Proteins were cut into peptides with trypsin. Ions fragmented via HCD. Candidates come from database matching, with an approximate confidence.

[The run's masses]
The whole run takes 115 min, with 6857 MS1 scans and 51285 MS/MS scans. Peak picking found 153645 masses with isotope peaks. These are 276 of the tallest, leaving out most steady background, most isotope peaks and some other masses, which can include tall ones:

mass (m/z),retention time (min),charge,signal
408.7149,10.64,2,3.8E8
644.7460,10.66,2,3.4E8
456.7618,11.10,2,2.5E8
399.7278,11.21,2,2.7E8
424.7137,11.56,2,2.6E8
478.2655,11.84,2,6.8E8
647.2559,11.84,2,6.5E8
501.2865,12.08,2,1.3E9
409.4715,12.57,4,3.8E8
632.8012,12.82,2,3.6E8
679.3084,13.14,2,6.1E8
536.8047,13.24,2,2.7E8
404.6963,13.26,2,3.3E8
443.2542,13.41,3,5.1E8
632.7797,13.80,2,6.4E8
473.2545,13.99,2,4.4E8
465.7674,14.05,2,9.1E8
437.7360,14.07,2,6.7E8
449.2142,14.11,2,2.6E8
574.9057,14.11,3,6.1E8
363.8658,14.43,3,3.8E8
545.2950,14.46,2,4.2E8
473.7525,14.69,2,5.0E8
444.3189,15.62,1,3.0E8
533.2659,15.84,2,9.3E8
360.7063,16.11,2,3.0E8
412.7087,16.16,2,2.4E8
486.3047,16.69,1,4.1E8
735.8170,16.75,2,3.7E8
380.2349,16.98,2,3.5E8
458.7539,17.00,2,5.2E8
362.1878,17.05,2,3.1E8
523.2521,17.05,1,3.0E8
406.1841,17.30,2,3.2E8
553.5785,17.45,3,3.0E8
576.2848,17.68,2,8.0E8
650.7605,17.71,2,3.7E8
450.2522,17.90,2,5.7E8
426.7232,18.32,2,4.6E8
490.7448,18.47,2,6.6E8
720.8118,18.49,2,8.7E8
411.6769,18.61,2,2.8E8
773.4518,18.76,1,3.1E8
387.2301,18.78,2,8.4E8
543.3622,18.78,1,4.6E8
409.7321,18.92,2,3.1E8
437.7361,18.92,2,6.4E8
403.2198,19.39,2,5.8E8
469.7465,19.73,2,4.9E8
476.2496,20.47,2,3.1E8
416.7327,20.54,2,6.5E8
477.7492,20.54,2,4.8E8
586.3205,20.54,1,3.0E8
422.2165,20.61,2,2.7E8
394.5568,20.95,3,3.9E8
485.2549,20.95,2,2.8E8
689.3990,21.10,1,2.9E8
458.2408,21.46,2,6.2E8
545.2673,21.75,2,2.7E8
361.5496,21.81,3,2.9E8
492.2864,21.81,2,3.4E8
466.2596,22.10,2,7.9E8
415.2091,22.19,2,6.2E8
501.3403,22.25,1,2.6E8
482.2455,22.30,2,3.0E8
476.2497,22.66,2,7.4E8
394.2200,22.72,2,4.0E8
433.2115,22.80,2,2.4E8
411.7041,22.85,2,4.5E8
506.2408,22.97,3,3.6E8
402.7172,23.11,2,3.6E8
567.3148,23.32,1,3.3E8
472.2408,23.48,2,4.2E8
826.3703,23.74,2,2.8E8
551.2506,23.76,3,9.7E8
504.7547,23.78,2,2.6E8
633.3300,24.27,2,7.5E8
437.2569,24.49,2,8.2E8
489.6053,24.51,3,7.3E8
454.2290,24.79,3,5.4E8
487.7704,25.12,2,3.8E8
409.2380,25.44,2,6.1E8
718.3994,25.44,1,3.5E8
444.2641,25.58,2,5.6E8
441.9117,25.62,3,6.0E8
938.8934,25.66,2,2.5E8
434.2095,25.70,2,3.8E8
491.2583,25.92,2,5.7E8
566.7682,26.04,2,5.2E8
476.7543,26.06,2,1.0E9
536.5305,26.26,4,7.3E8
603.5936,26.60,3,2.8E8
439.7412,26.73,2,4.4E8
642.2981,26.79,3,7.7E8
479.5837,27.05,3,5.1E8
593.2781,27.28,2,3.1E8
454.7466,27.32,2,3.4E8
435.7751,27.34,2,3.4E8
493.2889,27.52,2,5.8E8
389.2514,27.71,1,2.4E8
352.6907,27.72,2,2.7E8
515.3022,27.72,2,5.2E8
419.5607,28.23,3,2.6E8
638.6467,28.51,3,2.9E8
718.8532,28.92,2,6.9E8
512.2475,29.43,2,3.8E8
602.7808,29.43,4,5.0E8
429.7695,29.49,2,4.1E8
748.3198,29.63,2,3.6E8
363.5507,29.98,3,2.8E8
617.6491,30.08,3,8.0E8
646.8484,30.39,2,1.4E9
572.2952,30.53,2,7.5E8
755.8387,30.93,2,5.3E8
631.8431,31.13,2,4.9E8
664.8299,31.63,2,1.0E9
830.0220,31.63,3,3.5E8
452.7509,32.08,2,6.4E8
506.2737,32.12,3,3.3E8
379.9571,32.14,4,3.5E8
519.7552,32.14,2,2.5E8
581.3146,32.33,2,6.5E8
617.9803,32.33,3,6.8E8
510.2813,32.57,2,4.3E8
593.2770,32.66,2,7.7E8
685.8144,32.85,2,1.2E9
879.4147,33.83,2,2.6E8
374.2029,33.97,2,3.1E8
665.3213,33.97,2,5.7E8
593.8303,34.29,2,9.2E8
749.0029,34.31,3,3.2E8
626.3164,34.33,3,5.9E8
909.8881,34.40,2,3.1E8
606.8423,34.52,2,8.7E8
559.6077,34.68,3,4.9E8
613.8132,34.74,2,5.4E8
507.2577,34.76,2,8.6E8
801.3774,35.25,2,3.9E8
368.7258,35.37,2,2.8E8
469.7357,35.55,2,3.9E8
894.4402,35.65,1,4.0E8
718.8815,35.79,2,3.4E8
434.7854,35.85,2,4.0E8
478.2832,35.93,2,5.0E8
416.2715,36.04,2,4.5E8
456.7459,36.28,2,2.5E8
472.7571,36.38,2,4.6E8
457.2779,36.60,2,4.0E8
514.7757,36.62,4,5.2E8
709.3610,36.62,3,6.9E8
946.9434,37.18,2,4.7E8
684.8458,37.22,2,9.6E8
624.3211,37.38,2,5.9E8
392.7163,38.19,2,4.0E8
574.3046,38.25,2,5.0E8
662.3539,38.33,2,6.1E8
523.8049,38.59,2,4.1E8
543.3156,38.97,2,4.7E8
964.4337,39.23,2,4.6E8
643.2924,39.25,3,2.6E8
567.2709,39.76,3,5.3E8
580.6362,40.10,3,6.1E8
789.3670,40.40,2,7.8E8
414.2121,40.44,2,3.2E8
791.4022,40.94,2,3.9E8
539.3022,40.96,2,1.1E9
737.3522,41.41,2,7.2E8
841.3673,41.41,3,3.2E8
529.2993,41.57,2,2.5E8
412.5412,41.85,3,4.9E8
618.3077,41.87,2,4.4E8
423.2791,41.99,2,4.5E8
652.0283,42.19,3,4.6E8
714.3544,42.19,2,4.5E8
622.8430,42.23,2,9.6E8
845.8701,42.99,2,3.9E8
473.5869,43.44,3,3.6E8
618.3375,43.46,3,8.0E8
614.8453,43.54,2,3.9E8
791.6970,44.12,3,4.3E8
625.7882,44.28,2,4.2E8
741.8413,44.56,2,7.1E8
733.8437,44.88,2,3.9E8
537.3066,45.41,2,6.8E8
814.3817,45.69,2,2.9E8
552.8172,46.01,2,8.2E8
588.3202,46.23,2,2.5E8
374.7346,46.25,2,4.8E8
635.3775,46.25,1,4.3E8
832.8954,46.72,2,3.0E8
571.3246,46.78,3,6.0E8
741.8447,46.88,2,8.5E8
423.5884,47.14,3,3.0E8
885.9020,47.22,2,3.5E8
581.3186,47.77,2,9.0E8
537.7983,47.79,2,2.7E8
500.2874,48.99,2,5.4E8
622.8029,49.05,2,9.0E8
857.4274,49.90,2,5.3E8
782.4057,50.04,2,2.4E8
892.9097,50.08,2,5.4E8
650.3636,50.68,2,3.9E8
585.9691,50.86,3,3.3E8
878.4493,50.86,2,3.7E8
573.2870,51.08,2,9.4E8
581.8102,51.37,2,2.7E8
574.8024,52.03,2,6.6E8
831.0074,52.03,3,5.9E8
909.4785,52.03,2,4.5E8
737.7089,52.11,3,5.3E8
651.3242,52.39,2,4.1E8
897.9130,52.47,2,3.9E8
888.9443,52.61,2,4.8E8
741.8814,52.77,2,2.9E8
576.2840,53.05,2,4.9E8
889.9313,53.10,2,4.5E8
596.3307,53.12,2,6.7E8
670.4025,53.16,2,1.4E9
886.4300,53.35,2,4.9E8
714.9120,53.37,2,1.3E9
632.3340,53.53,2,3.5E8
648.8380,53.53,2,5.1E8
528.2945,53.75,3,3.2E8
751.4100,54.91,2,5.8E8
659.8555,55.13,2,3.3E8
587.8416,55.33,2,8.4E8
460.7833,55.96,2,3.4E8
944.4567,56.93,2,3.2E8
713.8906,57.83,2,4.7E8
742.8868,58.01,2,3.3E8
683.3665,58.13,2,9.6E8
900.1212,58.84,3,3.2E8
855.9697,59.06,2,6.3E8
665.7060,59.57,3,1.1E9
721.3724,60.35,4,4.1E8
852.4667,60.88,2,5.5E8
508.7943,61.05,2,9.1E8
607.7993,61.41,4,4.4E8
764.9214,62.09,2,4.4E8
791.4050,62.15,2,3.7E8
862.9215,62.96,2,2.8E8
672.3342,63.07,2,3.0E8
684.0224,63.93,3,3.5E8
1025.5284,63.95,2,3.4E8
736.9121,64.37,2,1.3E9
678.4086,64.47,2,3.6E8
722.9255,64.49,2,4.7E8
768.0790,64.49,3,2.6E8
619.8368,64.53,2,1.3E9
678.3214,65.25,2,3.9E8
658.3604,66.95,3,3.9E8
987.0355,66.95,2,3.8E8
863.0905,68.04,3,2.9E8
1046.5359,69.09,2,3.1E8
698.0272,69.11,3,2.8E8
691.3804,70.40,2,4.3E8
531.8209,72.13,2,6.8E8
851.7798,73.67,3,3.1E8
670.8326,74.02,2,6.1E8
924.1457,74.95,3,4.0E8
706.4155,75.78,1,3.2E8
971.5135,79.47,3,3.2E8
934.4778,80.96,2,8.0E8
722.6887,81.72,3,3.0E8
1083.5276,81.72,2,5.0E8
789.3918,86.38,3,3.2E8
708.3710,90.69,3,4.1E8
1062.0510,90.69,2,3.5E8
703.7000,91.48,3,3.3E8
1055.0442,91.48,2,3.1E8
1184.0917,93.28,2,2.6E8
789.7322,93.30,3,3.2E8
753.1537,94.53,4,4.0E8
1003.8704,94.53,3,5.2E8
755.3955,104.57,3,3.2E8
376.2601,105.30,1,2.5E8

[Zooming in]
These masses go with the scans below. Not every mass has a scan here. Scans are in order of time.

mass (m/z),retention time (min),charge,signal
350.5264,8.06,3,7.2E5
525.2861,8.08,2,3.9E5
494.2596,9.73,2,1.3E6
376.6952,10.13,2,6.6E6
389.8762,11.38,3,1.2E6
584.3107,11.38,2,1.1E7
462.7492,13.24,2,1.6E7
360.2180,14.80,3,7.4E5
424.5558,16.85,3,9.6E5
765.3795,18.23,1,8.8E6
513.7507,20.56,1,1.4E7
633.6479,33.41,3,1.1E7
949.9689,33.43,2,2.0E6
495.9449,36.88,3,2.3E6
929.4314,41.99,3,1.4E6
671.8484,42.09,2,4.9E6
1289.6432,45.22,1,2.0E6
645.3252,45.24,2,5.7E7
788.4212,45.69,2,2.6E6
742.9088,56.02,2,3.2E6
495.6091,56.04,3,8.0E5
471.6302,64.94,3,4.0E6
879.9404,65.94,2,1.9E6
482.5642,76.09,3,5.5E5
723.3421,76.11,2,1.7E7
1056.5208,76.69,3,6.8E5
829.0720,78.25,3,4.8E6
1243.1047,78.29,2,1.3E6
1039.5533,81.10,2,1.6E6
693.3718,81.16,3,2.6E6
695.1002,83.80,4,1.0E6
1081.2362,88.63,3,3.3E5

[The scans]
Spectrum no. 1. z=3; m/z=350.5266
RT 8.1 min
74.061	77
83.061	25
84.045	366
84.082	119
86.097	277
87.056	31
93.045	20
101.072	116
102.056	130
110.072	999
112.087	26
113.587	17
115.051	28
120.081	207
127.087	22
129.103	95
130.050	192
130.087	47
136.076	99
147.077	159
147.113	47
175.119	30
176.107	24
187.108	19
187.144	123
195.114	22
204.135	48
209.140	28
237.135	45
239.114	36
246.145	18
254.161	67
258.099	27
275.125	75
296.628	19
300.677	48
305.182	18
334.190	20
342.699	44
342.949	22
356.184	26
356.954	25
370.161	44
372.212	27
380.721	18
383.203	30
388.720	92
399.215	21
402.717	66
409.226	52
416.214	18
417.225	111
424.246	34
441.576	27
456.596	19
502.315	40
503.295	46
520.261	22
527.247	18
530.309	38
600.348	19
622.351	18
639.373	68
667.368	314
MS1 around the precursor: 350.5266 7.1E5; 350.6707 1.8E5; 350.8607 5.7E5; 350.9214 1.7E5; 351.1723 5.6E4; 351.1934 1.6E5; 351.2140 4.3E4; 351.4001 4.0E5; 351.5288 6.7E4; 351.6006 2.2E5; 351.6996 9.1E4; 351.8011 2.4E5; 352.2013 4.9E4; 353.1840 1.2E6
Match: RPYIHHVQ
Match probability: 0.99
Competing matches: none found
Matched peaks: {"y1": 147.08, "y2": 246.15, "y3": 383.20, "y4": 520.26, "b2": 254.16, "b3": 417.23, "b4": 530.31, "b5": 667.37, "b5++": 334.19, "b6++": 402.72, "y1-NH3": 130.05, "b2-NH3": 237.14, "b3-H2O": 399.22, "a4": 502.32, "a5": 639.37, "internal HH": 275.13, "Q-NH3 immonium": 84.05, "L/I immonium": 86.10, "Q immonium": 101.07, "H immonium": 110.07, "R-NH3 immonium": 112.09, "Y immonium": 136.08}

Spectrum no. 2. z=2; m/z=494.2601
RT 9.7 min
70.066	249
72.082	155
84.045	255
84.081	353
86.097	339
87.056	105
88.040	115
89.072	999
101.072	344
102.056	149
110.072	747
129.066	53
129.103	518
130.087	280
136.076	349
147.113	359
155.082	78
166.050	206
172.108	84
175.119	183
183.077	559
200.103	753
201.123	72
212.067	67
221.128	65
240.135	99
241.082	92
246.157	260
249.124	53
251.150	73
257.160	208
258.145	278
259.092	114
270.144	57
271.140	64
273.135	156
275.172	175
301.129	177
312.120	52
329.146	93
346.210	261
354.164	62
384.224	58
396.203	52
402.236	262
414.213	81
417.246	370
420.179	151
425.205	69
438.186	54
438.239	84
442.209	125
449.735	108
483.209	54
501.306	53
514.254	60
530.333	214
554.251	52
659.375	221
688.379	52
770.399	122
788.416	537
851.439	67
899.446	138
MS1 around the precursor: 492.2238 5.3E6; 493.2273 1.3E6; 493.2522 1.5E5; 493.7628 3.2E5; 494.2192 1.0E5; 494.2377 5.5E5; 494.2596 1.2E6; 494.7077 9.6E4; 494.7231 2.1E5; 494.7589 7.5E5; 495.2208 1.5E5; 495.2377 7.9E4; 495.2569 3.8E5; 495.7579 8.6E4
Match: AQEELAAQK
Match probability: 0.99
Competing matches: none found
Matched peaks: {"y1": 147.11, "y2": 275.17, "y3": 346.21, "y4": 417.25, "y5": 530.33, "y6": 659.38, "y7": 788.42, "b2": 200.10, "b3": 329.15, "y1-H2O": 129.10, "y1-NH3": 130.09, "y2-H2O": 257.16, "y2-NH3": 258.15, "y7-H2O": 770.40, "y8-NH3": 899.45, "y8-H2O++": 449.74, "b2-NH3": 183.08, "b3-NH3": 312.12, "b5-NH3": 554.25, "a2": 172.11, "internal EE-H2O": 241.08, "internal EE": 259.09, "internal AAQ": 271.14, "internal LAAQ": 384.22, "E-H2O immonium": 84.05, "K-NH3 immonium": 84.08, "L/I immonium": 86.10, "Q immonium": 101.07, "E immonium": 102.06}

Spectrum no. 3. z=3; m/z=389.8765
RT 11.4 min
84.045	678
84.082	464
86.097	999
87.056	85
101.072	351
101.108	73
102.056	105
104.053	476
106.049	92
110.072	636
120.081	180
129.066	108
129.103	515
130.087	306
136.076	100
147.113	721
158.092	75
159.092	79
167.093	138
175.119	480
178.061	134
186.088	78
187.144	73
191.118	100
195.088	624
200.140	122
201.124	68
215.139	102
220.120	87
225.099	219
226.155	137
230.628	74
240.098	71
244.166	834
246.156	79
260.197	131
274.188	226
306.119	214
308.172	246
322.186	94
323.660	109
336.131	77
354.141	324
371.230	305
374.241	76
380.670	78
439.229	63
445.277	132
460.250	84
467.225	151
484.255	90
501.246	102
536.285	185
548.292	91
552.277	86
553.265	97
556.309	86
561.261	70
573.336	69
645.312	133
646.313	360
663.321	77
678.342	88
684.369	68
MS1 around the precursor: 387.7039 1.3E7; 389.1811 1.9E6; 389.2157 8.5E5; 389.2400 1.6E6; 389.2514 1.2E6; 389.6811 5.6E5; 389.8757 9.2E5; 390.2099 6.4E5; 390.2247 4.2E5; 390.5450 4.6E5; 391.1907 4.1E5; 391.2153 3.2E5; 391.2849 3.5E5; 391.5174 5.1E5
Match: HSEIQQANLK
Match probability: 0.99
Competing matches: none found
Matched peaks: {"y1": 147.11, "y2": 260.20, "y3": 374.24, "y4": 445.28, "y5": 573.34, "b2": 225.10, "b3": 354.14, "b4": 467.23, "y1-H2O": 129.10, "y1-NH3": 130.09, "y5-NH3": 556.31, "y6-NH3": 684.37, "b3-H2O": 336.13, "a4": 439.23, "E-H2O immonium": 84.05, "K-NH3 immonium": 84.08, "L/I immonium": 86.10, "N immonium": 87.06, "Q immonium": 101.07, "K immonium": 101.11, "E immonium": 102.06, "H immonium": 110.07}

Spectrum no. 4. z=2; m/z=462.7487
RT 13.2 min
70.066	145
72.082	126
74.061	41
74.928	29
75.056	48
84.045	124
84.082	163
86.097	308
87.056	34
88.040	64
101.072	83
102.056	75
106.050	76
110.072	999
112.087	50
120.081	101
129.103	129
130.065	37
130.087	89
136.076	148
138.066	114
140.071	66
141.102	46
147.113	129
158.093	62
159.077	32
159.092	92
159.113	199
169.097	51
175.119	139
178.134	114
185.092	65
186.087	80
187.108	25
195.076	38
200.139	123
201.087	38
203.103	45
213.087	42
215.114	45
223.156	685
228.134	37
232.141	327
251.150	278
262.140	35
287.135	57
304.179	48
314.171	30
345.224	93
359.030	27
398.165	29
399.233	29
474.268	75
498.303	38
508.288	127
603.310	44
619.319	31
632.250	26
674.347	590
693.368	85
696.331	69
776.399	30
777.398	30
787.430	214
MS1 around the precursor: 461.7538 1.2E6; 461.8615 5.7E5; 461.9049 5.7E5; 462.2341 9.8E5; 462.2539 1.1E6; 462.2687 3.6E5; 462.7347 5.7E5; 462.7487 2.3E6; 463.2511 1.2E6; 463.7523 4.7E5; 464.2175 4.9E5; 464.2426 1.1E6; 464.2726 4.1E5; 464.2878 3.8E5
Match: HIAELEGR
Match probability: 0.99
Competing matches: none found
Matched peaks: {"y1": 175.12, "y2": 232.14, "y4": 474.27, "y5": 603.31, "y6": 674.35, "y7": 787.43, "b2": 251.15, "y1-NH3": 158.09, "y2-NH3": 215.11, "b3-H2O": 304.18, "a2": 223.16, "internal AE": 201.09, "internal IAE": 314.17, "E-H2O immonium": 84.05, "L/I immonium": 86.10, "E immonium": 102.06, "H immonium": 110.07, "R-NH3 immonium": 112.09}

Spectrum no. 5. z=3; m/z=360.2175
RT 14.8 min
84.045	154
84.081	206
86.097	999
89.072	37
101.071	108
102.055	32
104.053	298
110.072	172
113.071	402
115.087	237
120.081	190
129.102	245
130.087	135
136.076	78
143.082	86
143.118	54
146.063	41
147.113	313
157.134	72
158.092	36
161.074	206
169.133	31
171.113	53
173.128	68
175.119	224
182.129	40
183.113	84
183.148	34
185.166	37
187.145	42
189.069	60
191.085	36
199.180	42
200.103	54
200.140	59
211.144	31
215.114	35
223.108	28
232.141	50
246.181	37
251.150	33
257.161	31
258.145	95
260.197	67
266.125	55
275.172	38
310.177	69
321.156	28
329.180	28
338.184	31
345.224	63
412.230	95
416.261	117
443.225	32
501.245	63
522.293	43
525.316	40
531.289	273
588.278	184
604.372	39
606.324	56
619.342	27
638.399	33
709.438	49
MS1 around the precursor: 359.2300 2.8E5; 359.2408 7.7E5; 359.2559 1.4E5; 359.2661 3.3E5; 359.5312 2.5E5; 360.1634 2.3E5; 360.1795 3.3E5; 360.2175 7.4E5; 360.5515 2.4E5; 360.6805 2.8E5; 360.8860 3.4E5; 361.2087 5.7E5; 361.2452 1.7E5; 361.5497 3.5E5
Match: AAQVALIHQK
Match probability: 0.99
Competing matches: none found
Matched peaks: {"y1": 147.11, "y2": 275.17, "y3": 412.23, "y4": 525.32, "y5": 638.40, "y6": 709.44, "b2": 143.08, "y1-H2O": 129.10, "y1-NH3": 130.09, "y2-H2O": 257.16, "y2-NH3": 258.15, "a2": 115.09, "Q-NH3 immonium": 84.05, "K-NH3 immonium": 84.08, "L/I immonium": 86.10, "Q immonium": 101.07, "H immonium": 110.07}

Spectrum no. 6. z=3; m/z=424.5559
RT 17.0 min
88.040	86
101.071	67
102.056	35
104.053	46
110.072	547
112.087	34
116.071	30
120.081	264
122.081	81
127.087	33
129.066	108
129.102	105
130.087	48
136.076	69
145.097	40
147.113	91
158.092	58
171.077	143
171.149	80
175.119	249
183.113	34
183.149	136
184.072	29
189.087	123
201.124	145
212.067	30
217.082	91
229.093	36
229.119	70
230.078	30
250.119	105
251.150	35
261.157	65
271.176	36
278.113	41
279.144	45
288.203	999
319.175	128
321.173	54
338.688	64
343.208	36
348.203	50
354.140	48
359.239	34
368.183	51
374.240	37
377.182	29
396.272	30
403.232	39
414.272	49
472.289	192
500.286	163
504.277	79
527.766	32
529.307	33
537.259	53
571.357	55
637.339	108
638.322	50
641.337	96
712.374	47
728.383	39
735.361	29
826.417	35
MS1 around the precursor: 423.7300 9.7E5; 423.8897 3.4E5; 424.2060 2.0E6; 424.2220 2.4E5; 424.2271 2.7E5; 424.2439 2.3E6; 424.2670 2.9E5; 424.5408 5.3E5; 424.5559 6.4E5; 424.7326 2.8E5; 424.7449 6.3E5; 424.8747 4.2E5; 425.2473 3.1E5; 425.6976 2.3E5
Match: VVGQNHYDIAR
Match probability: 0.25
Competing matches: STTTARHNAANK [0.10]
Matched peaks for the first candidate: {"y1": 175.12, "y3": 359.24, "y5": 637.34, "y5++": 319.18, "y9++": 537.26, "y1-NH3": 158.09, "a2": 171.15, "D immonium": 88.04, "Q immonium": 101.07, "H immonium": 110.07, "R-NH3 immonium": 112.09, "Y immonium": 136.08}

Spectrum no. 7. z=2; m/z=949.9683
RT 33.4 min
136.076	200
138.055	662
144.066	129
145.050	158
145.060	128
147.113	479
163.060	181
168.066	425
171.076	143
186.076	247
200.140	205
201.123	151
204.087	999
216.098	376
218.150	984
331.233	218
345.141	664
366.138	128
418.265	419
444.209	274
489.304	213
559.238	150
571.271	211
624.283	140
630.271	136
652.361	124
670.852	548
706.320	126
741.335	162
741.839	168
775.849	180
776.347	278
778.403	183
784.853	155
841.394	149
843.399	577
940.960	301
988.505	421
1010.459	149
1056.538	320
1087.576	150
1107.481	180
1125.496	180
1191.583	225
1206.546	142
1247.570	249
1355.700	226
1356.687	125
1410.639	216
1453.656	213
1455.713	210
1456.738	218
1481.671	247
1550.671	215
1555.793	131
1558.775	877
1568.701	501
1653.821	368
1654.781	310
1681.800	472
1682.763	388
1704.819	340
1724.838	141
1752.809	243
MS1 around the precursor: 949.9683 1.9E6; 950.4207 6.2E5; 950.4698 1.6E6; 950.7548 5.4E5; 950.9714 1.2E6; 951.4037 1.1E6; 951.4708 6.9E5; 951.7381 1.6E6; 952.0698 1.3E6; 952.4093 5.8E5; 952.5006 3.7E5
Match: SGAEVDAGRPGSYYASIAK
Match probability: 0.99
Competing matches: none found
Matched peaks: {"y1": 147.11, "y2": 218.15, "y3": 331.23, "y4": 418.27, "y5": 489.30, "y6": 652.36, "y10": 1056.54, "y13++": 670.85, "y14": 1455.71, "b2": 145.06, "b3": 216.10, "b4": 345.14, "b5": 444.21, "b6": 559.24, "b7": 630.27, "b9": 843.40, "b13": 1247.57, "b13++": 624.28, "b14": 1410.64, "b15": 1481.67, "b15++": 741.34, "b16": 1568.70, "b16++": 784.85, "b17": 1681.80, "b17++": 841.39, "b18": 1752.81, "y2-H2O": 200.14, "y2-NH3": 201.12, "b16-H2O": 1550.67, "b16-H2O++": 775.85, "b16-NH3++": 776.35, "precursor-H2O++": 940.96, "Y immonium": 136.08, "b15++ isotope": 741.84}

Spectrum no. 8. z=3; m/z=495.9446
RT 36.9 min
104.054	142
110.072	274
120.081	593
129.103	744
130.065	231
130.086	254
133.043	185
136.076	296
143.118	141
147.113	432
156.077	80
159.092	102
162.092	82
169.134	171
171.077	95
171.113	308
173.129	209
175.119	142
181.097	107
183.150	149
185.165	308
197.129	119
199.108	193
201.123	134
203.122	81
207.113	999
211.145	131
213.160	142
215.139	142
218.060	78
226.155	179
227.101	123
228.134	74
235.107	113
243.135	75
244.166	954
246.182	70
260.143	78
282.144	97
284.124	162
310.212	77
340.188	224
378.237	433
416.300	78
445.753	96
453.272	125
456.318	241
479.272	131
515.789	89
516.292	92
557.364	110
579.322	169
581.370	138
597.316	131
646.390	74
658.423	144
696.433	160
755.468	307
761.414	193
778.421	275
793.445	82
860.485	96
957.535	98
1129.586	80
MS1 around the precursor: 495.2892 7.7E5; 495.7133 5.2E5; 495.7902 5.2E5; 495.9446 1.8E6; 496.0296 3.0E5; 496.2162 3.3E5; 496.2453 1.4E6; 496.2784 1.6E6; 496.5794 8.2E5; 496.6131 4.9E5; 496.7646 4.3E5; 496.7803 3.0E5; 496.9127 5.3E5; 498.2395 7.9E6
Match: LGC(+57.02)TVMKPELIPK
Match probability: 0.90
Competing matches: none found
Matched peaks: {"y1": 147.11, "y2": 244.17, "y6": 696.43, "b2": 171.11, "y1-H2O": 129.10, "y1-NH3": 130.09, "y2-H2O": 226.16, "y5-H2O": 581.37, "a2": 143.12, "internal PEL": 340.19, "internal PELI": 453.27, "M immonium": 104.05, "C(cam) immonium": 133.04}

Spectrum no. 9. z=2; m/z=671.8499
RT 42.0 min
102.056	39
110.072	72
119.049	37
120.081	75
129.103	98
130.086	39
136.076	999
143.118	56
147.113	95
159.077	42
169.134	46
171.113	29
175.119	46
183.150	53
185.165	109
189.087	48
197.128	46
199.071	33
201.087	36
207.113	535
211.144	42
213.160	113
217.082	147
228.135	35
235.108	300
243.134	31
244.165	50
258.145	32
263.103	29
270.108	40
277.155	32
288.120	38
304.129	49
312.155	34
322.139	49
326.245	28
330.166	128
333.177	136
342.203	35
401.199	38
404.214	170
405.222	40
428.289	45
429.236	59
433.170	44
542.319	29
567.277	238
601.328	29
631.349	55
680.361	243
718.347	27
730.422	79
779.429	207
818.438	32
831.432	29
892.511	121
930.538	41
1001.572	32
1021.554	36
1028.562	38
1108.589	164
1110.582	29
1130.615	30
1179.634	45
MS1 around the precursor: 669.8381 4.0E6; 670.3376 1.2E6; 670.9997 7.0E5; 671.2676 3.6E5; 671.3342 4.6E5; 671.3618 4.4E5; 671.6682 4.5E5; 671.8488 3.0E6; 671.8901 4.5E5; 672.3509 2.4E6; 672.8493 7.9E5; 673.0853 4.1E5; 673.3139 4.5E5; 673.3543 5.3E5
Match: YASELVIYAGEK
Match probability: 0.99
Competing matches: none found
Matched peaks: {"y1": 147.11, "y3": 333.18, "y4": 404.21, "y5": 567.28, "y6": 680.36, "y7": 779.43, "y8": 892.51, "y9": 1021.55, "y10": 1108.59, "y11": 1179.63, "b2": 235.11, "b3": 322.14, "y1-H2O": 129.10, "y1-NH3": 130.09, "y2-H2O": 258.15, "b3-H2O": 304.13, "b4-H2O": 433.17, "a2": 207.11, "internal AS": 159.08, "internal LV-CO": 185.17, "internal SE-CO": 189.09, "internal SE-H2O": 199.07, "internal LV": 213.16, "internal SE": 217.08, "internal EL": 243.13, "internal ASE-H2O": 270.11, "internal IY": 277.16, "internal ASE": 288.12, "internal SEL-H2O": 312.16, "internal LVI": 326.25, "internal SEL": 330.17, "internal ELV": 342.20, "internal SELV": 429.24, "E immonium": 102.06, "Y immonium": 136.08}

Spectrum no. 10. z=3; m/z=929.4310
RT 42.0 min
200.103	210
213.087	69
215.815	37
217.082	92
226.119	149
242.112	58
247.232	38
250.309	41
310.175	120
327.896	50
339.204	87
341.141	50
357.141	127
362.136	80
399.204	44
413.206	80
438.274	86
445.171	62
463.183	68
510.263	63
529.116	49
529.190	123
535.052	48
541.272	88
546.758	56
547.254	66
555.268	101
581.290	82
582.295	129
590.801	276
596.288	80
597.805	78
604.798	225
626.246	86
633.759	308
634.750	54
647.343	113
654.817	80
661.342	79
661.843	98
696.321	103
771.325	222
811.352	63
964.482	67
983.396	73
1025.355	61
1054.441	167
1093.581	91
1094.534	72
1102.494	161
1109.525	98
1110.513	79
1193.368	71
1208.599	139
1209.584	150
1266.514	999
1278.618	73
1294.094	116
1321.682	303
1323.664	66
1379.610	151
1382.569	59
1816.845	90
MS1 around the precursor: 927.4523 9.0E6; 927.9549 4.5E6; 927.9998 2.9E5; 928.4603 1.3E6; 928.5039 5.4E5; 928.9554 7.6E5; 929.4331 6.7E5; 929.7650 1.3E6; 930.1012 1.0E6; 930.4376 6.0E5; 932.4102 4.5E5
Match: AQPGSDGDNKPQLVIPDAGDDDAAEYK
Match probability: 0.90
Competing matches: none found
Matched peaks: {"y2": 310.18, "y4": 510.26, "y5": 581.29, "y6": 696.32, "y7": 811.35, "y9": 983.40, "y10": 1054.44, "y12": 1266.51, "y12++": 633.76, "y13": 1379.61, "y17": 1816.85, "y25++": 1294.09, "b2": 200.10, "b13++": 654.82, "y18-NH3++": 964.48, "internal PGS": 242.11, "internal PQL": 339.20, "internal PGSD": 357.14, "internal PQLV": 438.27, "internal PGSDGD": 529.19}

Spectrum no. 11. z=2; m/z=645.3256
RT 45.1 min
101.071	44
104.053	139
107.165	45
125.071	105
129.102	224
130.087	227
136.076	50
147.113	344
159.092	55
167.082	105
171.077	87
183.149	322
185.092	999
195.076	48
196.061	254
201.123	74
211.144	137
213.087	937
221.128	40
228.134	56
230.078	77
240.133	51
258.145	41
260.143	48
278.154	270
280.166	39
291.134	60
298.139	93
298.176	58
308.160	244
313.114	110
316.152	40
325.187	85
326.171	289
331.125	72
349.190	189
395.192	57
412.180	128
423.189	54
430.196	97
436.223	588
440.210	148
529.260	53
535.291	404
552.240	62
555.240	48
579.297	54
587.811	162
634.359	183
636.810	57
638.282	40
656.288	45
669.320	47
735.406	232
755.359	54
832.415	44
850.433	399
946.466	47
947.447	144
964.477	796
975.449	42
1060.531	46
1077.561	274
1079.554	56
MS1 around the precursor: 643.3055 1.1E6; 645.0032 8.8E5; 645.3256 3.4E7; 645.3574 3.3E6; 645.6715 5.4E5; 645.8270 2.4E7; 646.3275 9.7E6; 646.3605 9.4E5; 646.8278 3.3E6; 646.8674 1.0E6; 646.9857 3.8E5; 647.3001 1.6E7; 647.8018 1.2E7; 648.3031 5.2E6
Match: DPLNDTVVSAMK
Match probability: 0.99
Competing matches: none found
Matched peaks: {"y1": 147.11, "y2": 278.15, "y3": 349.19, "y4": 436.22, "y5": 535.29, "y6": 634.36, "y7": 735.41, "y8": 850.43, "y9": 964.48, "y10": 1077.56, "y11++": 587.81, "b2": 213.09, "b3": 326.17, "b4": 440.21, "b5": 555.24, "b6": 656.29, "b7": 755.36, "y1-H2O": 129.10, "y1-NH3": 130.09, "y2-H2O": 260.14, "y9-H2O": 946.47, "y9-NH3": 947.45, "y10-NH3": 1060.53, "y11-NH3++": 579.30, "b2-H2O": 195.08, "b3-H2O": 308.16, "b4-NH3": 423.19, "b6-H2O": 638.28, "a2": 185.09, "a3": 298.18, "precursor-NH3++": 636.81, "internal PL-CO": 183.15, "internal TV": 201.12, "internal PL": 211.14, "internal LN": 228.13, "internal ND": 230.08, "internal VSA-H2O": 240.13, "internal VSA": 258.15, "internal DTV-H2O": 298.14, "internal NDT-H2O": 313.11, "internal DTV": 316.15, "internal PLN": 325.19, "internal NDT": 331.13, "internal NDTV": 430.20, "M immonium": 104.05}

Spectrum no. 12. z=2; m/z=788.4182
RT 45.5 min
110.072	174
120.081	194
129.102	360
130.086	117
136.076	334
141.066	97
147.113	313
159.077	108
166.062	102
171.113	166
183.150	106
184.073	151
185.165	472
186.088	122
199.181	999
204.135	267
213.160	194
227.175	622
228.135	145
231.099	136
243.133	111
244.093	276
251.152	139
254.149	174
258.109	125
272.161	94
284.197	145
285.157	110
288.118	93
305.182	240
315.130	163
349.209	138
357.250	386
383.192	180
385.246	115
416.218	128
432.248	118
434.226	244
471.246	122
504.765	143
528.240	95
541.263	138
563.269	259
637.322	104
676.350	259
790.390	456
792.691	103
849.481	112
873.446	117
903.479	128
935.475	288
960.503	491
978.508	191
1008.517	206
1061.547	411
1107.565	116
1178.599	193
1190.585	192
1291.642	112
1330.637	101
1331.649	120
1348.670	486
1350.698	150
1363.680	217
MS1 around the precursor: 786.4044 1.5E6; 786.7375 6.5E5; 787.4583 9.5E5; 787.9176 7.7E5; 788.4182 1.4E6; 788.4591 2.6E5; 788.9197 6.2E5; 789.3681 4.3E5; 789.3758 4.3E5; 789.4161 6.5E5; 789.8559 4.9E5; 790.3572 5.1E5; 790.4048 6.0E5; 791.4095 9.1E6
Match: LVGQAEESYLEPIK
Match probability: 0.98
Competing matches: none found
Matched peaks: {"y1": 147.11, "y3": 357.25, "y7": 849.48, "y9": 1107.57, "y10": 1178.60, "y12": 1363.68, "b2": 213.16, "y1-H2O": 129.10, "y1-NH3": 130.09, "y8-H2O": 960.50, "a2": 185.17, "internal VGQ": 285.16, "Y immonium": 136.08}
Probably mixed in: ILGTETGINLEETGK (2+), giving y2 204.14, b2 227.18, b3 284.20, y3 305.18, b4 385.25, y4 434.23, y5 563.27, y6 676.35, y8 903.48, y10 1061.55, y11 1190.59, y12 1291.64, y13 1348.67

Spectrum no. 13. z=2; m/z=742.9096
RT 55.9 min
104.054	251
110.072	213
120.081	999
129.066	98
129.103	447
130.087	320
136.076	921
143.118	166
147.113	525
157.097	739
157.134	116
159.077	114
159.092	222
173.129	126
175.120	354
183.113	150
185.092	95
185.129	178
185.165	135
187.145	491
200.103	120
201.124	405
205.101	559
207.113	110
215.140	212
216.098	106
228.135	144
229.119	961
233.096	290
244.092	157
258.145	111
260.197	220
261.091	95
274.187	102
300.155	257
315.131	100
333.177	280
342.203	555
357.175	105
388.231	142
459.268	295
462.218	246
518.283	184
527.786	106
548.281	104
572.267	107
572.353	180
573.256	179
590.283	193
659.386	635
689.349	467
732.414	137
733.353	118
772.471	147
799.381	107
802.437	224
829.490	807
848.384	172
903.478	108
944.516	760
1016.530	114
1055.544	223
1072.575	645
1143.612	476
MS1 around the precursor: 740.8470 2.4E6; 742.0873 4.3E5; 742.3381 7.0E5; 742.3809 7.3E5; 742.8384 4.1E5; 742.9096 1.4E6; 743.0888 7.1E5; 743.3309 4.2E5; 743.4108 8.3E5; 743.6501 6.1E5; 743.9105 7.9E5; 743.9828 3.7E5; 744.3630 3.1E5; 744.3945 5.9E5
Match: IDLAQDGLSIANVR
Match probability: 0.99
Competing matches: none found
Matched peaks: {"y1": 175.12, "y2": 274.19, "y3": 388.23, "y4": 459.27, "y5": 572.35, "y6": 659.39, "y7": 772.47, "y8": 829.49, "y9": 944.52, "y10": 1072.58, "y11": 1143.61, "b2": 229.12, "b3": 342.20, "y10-NH3": 1055.54, "y10-H2O++": 527.79, "a2": 201.12, "internal GLS": 258.15, "internal DLA": 300.16, "internal AQD": 315.13}

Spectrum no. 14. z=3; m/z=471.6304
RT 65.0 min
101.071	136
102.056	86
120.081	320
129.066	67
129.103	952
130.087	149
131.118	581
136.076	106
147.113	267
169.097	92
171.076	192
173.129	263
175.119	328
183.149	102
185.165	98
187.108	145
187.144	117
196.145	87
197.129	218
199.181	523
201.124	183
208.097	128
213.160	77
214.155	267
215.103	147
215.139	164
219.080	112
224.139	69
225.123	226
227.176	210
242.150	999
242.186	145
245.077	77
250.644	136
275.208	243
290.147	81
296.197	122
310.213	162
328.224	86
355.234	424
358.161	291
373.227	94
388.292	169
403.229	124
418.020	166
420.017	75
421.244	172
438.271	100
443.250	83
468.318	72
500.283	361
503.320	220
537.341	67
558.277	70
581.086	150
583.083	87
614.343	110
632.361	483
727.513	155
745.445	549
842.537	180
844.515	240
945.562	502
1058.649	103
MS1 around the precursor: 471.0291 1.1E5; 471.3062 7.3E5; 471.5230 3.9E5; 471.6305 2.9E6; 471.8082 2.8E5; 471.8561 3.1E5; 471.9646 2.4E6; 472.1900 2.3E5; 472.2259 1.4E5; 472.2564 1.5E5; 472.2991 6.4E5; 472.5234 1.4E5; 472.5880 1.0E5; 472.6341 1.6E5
Match: QILLDETLKVIK
Match probability: 0.75
Competing matches: none found
Matched peaks: {"y1": 147.11, "y8": 945.56, "y9": 1058.65, "b2": 242.15, "b3": 355.23, "b4": 468.32, "y1-H2O": 129.10, "y1-NH3": 130.09, "y2-H2O": 242.19, "b2-H2O": 224.14, "b2-NH3": 225.12, "a1": 101.07, "a2": 214.16, "internal LDE": 358.16, "E immonium": 102.06}

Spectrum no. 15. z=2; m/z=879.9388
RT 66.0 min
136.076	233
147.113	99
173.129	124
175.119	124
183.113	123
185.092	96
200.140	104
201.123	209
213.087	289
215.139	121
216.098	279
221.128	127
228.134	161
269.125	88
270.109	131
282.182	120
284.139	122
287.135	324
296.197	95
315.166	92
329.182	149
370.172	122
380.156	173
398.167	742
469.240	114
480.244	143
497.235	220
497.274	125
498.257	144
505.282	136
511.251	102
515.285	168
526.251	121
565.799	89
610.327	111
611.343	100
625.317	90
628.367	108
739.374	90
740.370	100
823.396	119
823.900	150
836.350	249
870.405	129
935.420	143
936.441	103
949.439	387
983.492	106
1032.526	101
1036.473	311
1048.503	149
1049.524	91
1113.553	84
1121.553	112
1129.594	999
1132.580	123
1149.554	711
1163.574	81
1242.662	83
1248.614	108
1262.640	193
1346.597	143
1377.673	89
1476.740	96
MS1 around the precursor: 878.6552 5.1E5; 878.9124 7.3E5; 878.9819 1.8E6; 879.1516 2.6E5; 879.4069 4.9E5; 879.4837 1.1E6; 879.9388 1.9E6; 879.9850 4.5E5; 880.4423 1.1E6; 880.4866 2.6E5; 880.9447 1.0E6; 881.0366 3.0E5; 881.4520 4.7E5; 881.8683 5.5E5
Match: no reliable match

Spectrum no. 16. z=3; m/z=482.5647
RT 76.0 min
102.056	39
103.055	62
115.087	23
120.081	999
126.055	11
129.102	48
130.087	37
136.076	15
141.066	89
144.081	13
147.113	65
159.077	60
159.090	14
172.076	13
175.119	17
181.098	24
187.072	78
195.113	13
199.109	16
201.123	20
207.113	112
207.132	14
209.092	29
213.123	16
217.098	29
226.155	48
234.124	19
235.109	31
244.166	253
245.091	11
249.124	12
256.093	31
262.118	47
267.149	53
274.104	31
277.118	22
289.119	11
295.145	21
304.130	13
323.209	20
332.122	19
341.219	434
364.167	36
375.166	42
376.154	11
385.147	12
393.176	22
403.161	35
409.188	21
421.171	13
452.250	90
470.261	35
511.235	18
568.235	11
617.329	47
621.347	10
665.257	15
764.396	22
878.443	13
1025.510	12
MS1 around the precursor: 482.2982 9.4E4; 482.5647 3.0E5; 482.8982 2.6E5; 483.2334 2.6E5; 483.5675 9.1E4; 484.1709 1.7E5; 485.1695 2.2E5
Match: ADSFFNFFEPPK
Match probability: 0.99
Competing matches: none found
Matched peaks: {"y1": 147.11, "y2": 244.17, "y3": 341.22, "y4": 470.26, "y5": 617.33, "y6": 764.40, "y7": 878.44, "y8": 1025.51, "b2": 187.07, "b3": 274.10, "b4": 421.17, "b5": 568.24, "y1-H2O": 129.10, "y1-NH3": 130.09, "y2-H2O": 226.16, "y3-H2O": 323.21, "y4-H2O": 452.25, "b3-H2O": 256.09, "b4-H2O": 403.16, "b6-NH3": 665.26, "a2": 159.08, "a4": 393.18, "internal PP": 195.11, "internal SF-CO": 207.11, "internal SF-H2O": 217.10, "internal FN-CO": 234.12, "internal SF": 235.11, "internal FE-CO": 249.12, "internal FN": 262.12, "internal FF-CO": 267.15, "internal FE": 277.12, "internal FF": 295.15, "internal FFN": 409.19, "E immonium": 102.06, "F immonium": 120.08}

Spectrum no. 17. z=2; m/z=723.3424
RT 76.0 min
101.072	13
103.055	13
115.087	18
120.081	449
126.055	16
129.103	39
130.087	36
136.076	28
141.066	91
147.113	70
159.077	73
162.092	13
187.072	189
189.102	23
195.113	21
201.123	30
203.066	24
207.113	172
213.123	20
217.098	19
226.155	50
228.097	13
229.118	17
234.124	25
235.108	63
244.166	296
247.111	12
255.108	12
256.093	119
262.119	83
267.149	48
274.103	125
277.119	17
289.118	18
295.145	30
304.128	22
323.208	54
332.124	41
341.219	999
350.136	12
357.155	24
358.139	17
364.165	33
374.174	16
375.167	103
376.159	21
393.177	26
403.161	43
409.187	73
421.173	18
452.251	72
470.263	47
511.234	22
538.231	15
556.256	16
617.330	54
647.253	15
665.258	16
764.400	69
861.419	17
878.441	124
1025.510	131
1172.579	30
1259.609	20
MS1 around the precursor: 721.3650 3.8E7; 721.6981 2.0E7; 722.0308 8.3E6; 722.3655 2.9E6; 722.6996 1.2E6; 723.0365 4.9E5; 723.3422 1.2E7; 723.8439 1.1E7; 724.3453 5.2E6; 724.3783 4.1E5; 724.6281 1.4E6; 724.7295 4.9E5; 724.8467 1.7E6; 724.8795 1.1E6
The same neutral mass as scan 16, in a different charge state and at about the same time. Shared peaks include that scan's y1, y2, y3, y4, y5, y6, y7 and y8.
Match: ADSFFNFFEPPK
Match probability: 0.99
Competing matches: none found
Matched peaks: {"y1": 147.11, "y2": 244.17, "y3": 341.22, "y4": 470.26, "y5": 617.33, "y6": 764.40, "y7": 878.44, "y8": 1025.51, "y9": 1172.58, "y10": 1259.61, "b2": 187.07, "b3": 274.10, "b4": 421.17, "y1-H2O": 129.10, "y1-NH3": 130.09, "y2-H2O": 226.16, "y3-H2O": 323.21, "y4-H2O": 452.25, "y7-NH3": 861.42, "b3-H2O": 256.09, "b4-H2O": 403.16, "b6-NH3": 665.26, "a2": 159.08, "a4": 393.18, "internal PP": 195.11, "internal DS": 203.07, "internal SF-CO": 207.11, "internal SF-H2O": 217.10, "internal FN-CO": 234.12, "internal SF": 235.11, "internal FN": 262.12, "internal FF-CO": 267.15, "internal FE": 277.12, "internal FF": 295.15, "internal DSF-H2O": 332.12, "internal DSF": 350.14, "internal FEP": 374.17, "internal FFN": 409.19, "internal NFFE": 538.23, "internal FFNF": 556.26, "F immonium": 120.08}

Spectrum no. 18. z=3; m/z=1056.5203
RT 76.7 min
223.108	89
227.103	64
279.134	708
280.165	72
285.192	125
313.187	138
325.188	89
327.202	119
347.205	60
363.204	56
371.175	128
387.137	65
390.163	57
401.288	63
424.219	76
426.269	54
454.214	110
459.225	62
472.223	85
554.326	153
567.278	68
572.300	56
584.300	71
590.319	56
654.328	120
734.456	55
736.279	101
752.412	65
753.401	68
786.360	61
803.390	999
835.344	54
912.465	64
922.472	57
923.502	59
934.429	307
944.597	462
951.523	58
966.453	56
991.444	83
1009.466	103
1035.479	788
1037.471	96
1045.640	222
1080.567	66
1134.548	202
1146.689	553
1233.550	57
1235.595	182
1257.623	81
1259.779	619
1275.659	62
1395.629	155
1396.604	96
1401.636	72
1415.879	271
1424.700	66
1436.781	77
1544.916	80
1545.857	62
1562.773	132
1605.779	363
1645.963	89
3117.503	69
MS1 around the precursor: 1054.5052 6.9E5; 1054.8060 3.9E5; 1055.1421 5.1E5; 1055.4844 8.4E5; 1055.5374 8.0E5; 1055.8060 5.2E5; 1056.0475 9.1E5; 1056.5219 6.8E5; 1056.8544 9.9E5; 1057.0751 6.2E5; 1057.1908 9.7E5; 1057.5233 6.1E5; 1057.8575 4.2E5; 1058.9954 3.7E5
Match: VGGVIQPTSTTSFWTPLC(+57.02)TVTMPETEATR
Match probability: 0.90
Competing matches: none found
Matched peaks: {"y3": 347.21, "y7": 803.39, "y8": 934.43, "y9": 1035.48, "y10": 1134.55, "y11": 1235.60, "y12": 1395.63, "y14": 1605.78, "b4": 313.19, "b5": 426.27, "b6": 554.33, "b13": 1275.66, "b15": 1562.77, "y4-NH3": 459.23, "y7-NH3": 786.36, "a4": 285.19, "internal GGVI": 327.20, "internal PLC(+57.02)": 371.18, "internal TPLC(+57.02)": 472.22}

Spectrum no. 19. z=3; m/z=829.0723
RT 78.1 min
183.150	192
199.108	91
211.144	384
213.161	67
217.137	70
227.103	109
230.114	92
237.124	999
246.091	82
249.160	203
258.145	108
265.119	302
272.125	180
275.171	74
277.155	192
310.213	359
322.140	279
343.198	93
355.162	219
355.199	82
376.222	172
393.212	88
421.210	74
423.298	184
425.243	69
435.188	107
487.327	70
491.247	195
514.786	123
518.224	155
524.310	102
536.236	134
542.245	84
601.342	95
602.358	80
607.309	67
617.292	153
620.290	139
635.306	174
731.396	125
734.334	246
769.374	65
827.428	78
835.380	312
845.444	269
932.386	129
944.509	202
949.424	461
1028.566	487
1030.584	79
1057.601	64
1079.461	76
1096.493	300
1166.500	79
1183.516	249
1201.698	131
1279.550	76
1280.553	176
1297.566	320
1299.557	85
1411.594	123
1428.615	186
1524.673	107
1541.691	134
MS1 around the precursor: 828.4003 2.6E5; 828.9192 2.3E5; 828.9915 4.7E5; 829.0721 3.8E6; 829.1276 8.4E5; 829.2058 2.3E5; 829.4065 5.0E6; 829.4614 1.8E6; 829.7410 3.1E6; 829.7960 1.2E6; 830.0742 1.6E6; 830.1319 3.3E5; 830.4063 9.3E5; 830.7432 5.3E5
Match: TYGVDVPLVLMNSFNTNEDTQK
Match probability: 0.99
Competing matches: none found
Matched peaks: {"y2": 275.17, "y3": 376.22, "y4": 491.25, "y5": 620.29, "y6": 734.33, "y7": 835.38, "y8": 949.42, "y9": 1096.49, "y10": 1183.52, "y11": 1297.57, "y12": 1428.62, "y13": 1541.69, "b2": 265.12, "b3": 322.14, "b4": 421.21, "b5": 536.24, "b6": 635.31, "b8": 845.44, "b9": 944.51, "b10": 1057.60, "y2-NH3": 258.15, "y9-NH3": 1079.46, "y10-NH3": 1166.50, "y11-H2O": 1279.55, "y11-NH3": 1280.55, "y12-NH3": 1411.59, "y13-NH3": 1524.67, "b5-H2O": 518.22, "b6-H2O": 617.29, "b8-H2O": 827.43, "a2": 237.12, "a4": 393.21, "a6": 607.31, "internal PL-CO": 183.15, "internal PL": 211.14, "internal LV": 213.16, "internal TQ": 230.11, "internal MN": 246.09, "internal GVD": 272.13, "internal VPL": 310.21, "internal PLVL": 423.30, "internal DVPL": 425.24, "internal YGVD": 435.19}

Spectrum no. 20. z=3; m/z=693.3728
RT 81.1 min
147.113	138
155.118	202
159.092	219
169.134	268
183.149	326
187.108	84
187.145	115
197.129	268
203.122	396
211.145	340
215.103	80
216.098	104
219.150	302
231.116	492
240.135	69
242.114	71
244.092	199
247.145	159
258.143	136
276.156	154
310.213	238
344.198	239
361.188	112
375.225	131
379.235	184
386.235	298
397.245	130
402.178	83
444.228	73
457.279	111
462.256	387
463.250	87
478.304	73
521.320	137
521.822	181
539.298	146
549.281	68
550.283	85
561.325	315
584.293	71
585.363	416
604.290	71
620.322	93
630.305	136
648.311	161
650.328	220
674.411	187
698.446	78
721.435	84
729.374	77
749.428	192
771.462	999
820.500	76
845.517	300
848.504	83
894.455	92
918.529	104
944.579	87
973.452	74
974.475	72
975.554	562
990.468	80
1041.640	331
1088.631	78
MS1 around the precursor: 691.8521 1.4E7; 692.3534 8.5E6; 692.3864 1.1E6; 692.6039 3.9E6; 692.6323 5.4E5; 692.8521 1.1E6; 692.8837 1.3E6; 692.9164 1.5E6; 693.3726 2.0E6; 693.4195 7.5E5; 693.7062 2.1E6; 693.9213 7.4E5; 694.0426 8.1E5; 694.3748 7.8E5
Match: FVNTWVDQIGFPLVSVEK
Match probability: 0.99
Competing matches: none found
Matched peaks: {"y1": 147.11, "y2": 276.16, "y3": 375.23, "y4": 462.26, "y5": 561.33, "y6": 674.41, "y7": 771.46, "y7++": 386.24, "y8": 918.53, "y9": 975.55, "y10": 1088.63, "b2": 247.15, "b3": 361.19, "b5": 648.31, "b8": 990.47, "y2-H2O": 258.14, "b4-H2O": 444.23, "b5-H2O": 630.31, "b6-H2O": 729.37, "b8-NH3": 973.45, "a2": 219.15, "a5": 620.32, "internal PL-CO": 183.15, "internal VS": 187.11, "internal PL": 211.15, "internal VD": 215.10, "internal NT": 216.10, "internal DQ": 244.09, "internal PLV": 310.21, "internal PLVS": 397.25, "internal NTW": 402.18, "internal FPLV": 457.28, "W immonium": 159.09}

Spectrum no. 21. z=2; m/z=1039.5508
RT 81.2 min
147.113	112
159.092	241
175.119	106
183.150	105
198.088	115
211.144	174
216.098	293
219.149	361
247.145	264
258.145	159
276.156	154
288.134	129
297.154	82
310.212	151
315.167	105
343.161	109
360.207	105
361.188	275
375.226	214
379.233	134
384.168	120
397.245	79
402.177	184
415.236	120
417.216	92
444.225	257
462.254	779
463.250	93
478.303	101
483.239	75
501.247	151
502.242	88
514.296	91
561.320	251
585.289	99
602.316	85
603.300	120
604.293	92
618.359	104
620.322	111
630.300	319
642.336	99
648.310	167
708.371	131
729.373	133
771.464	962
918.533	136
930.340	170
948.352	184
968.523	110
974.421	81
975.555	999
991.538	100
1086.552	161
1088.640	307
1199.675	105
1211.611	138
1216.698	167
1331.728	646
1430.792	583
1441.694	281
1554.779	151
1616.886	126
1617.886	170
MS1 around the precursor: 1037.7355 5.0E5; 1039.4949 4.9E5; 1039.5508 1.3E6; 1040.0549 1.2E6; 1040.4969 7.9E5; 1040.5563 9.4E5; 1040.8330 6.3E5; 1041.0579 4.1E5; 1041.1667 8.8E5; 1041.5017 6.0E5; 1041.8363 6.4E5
Same neutral mass as scan 20, at another charge and at about the same time. The peaks in common include that scan's y2, y3, y4, y5, y7, y8, y9 and y10.
Match: FVNTWVDQIGFPLVSVEK
Match probability: 0.99
Competing matches: none found
Matched peaks: {"y1": 147.11, "y2": 276.16, "y3": 375.23, "y4": 462.25, "y5": 561.32, "y7": 771.46, "y8": 918.53, "y9": 975.56, "y10": 1088.64, "y11": 1216.70, "y12": 1331.73, "y13": 1430.79, "y14": 1616.89, "b2": 247.15, "b3": 361.19, "b5": 648.31, "y2-H2O": 258.15, "y11-NH3": 1199.68, "b4-H2O": 444.23, "b5-H2O": 630.30, "b6-H2O": 729.37, "a2": 219.15, "a5": 620.32, "internal PL-CO": 183.15, "internal NT-H2O": 198.09, "internal PL": 211.14, "internal NT": 216.10, "internal TW": 288.13, "internal VNT-H2O": 297.15, "internal PLV": 310.21, "internal VNT": 315.17, "internal VDQ": 343.16, "internal NTW-H2O": 384.17, "internal PLVS": 397.25, "internal NTW": 402.18, "internal IGFP": 415.24, "internal VNTW": 501.25, "W immonium": 159.09, "y14 isotope": 1617.89}
Probably mixed in: HC(+57.02)EDFTGTPPPVNLLTENELFFADTVR (3+), giving y1 175.12, y6 708.37, b8 948.35, y8 968.52, y10 1211.61, y12 1441.69, y13 1554.78

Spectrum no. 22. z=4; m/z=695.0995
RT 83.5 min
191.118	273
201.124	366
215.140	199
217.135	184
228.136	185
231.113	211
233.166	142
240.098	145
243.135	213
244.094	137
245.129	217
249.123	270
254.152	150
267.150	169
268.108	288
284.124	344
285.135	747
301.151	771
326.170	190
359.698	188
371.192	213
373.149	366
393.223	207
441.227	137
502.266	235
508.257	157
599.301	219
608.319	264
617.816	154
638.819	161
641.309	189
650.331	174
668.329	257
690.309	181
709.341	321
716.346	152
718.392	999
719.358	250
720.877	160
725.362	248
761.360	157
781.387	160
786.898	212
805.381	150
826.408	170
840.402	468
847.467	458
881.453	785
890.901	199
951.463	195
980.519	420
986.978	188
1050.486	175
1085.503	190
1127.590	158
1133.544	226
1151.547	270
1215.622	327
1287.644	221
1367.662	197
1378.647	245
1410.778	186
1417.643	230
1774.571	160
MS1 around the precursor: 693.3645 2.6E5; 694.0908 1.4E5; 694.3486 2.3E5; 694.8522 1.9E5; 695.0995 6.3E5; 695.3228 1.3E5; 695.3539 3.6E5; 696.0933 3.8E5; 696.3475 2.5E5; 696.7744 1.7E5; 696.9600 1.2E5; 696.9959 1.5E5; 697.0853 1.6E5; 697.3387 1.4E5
Match: unidentified

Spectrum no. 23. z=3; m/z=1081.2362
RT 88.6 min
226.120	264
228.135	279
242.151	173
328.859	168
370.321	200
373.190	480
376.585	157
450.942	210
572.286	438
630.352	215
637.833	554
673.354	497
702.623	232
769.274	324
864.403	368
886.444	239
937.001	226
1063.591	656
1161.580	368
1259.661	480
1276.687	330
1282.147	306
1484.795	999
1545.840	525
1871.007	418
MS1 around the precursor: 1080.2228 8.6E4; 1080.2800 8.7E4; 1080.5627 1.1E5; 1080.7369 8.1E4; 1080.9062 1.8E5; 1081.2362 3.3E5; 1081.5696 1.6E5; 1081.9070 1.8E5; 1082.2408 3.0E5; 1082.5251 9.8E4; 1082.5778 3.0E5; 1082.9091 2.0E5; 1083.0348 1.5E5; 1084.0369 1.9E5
Match: SVWIQVTSPANWPNNPTANVNFINSIISR isolated at M+2
Match probability: 0.55
Competing matches: none found
Matched peaks: {"y9": 1063.59, "y11": 1276.69, "y14": 1545.84, "y17": 1871.01, "b3": 373.19, "y11-NH3": 1259.66, "y11-NH3++": 630.35, "y21-NH3++": 1161.58}

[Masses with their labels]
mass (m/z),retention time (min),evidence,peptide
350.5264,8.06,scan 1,RPYIHHVQ
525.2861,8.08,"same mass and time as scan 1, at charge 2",RPYIHHVQ
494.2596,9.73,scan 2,AQEELAAQK
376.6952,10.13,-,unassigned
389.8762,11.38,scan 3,HSEIQQANLK
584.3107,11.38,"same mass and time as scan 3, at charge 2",HSEIQQANLK
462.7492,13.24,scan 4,HIAELEGR
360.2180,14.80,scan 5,AAQVALIHQK
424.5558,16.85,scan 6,VVGQNHYDIAR (only a guess)
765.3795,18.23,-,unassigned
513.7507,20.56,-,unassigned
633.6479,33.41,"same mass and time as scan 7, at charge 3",SGAEVDAGRPGSYYASIAK
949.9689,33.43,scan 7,SGAEVDAGRPGSYYASIAK
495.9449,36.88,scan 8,LGC(+57.02)TVMKPELIPK
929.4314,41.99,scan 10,AQPGSDGDNKPQLVIPDAGDDDAAEYK
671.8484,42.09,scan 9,YASELVIYAGEK
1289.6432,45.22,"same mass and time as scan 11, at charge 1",DPLNDTVVSAMK
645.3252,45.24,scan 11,DPLNDTVVSAMK
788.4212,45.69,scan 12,LVGQAEESYLEPIK
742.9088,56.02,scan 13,IDLAQDGLSIANVR
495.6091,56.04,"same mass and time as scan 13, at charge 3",IDLAQDGLSIANVR
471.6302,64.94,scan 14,QILLDETLKVIK (uncertain)
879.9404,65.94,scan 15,unassigned
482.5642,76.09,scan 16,ADSFFNFFEPPK
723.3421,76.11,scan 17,ADSFFNFFEPPK
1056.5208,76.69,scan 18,VGGVIQPTSTTSFWTPLC(+57.02)TVTMPETEATR
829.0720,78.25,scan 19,TYGVDVPLVLMNSFNTNEDTQK
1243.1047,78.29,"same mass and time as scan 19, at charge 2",TYGVDVPLVLMNSFNTNEDTQK
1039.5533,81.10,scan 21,FVNTWVDQIGFPLVSVEK
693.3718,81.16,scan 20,FVNTWVDQIGFPLVSVEK
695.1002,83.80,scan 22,unassigned
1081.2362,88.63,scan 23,SVWIQVTSPANWPNNPTANVNFINSIISR isolated at M+2 (uncertain)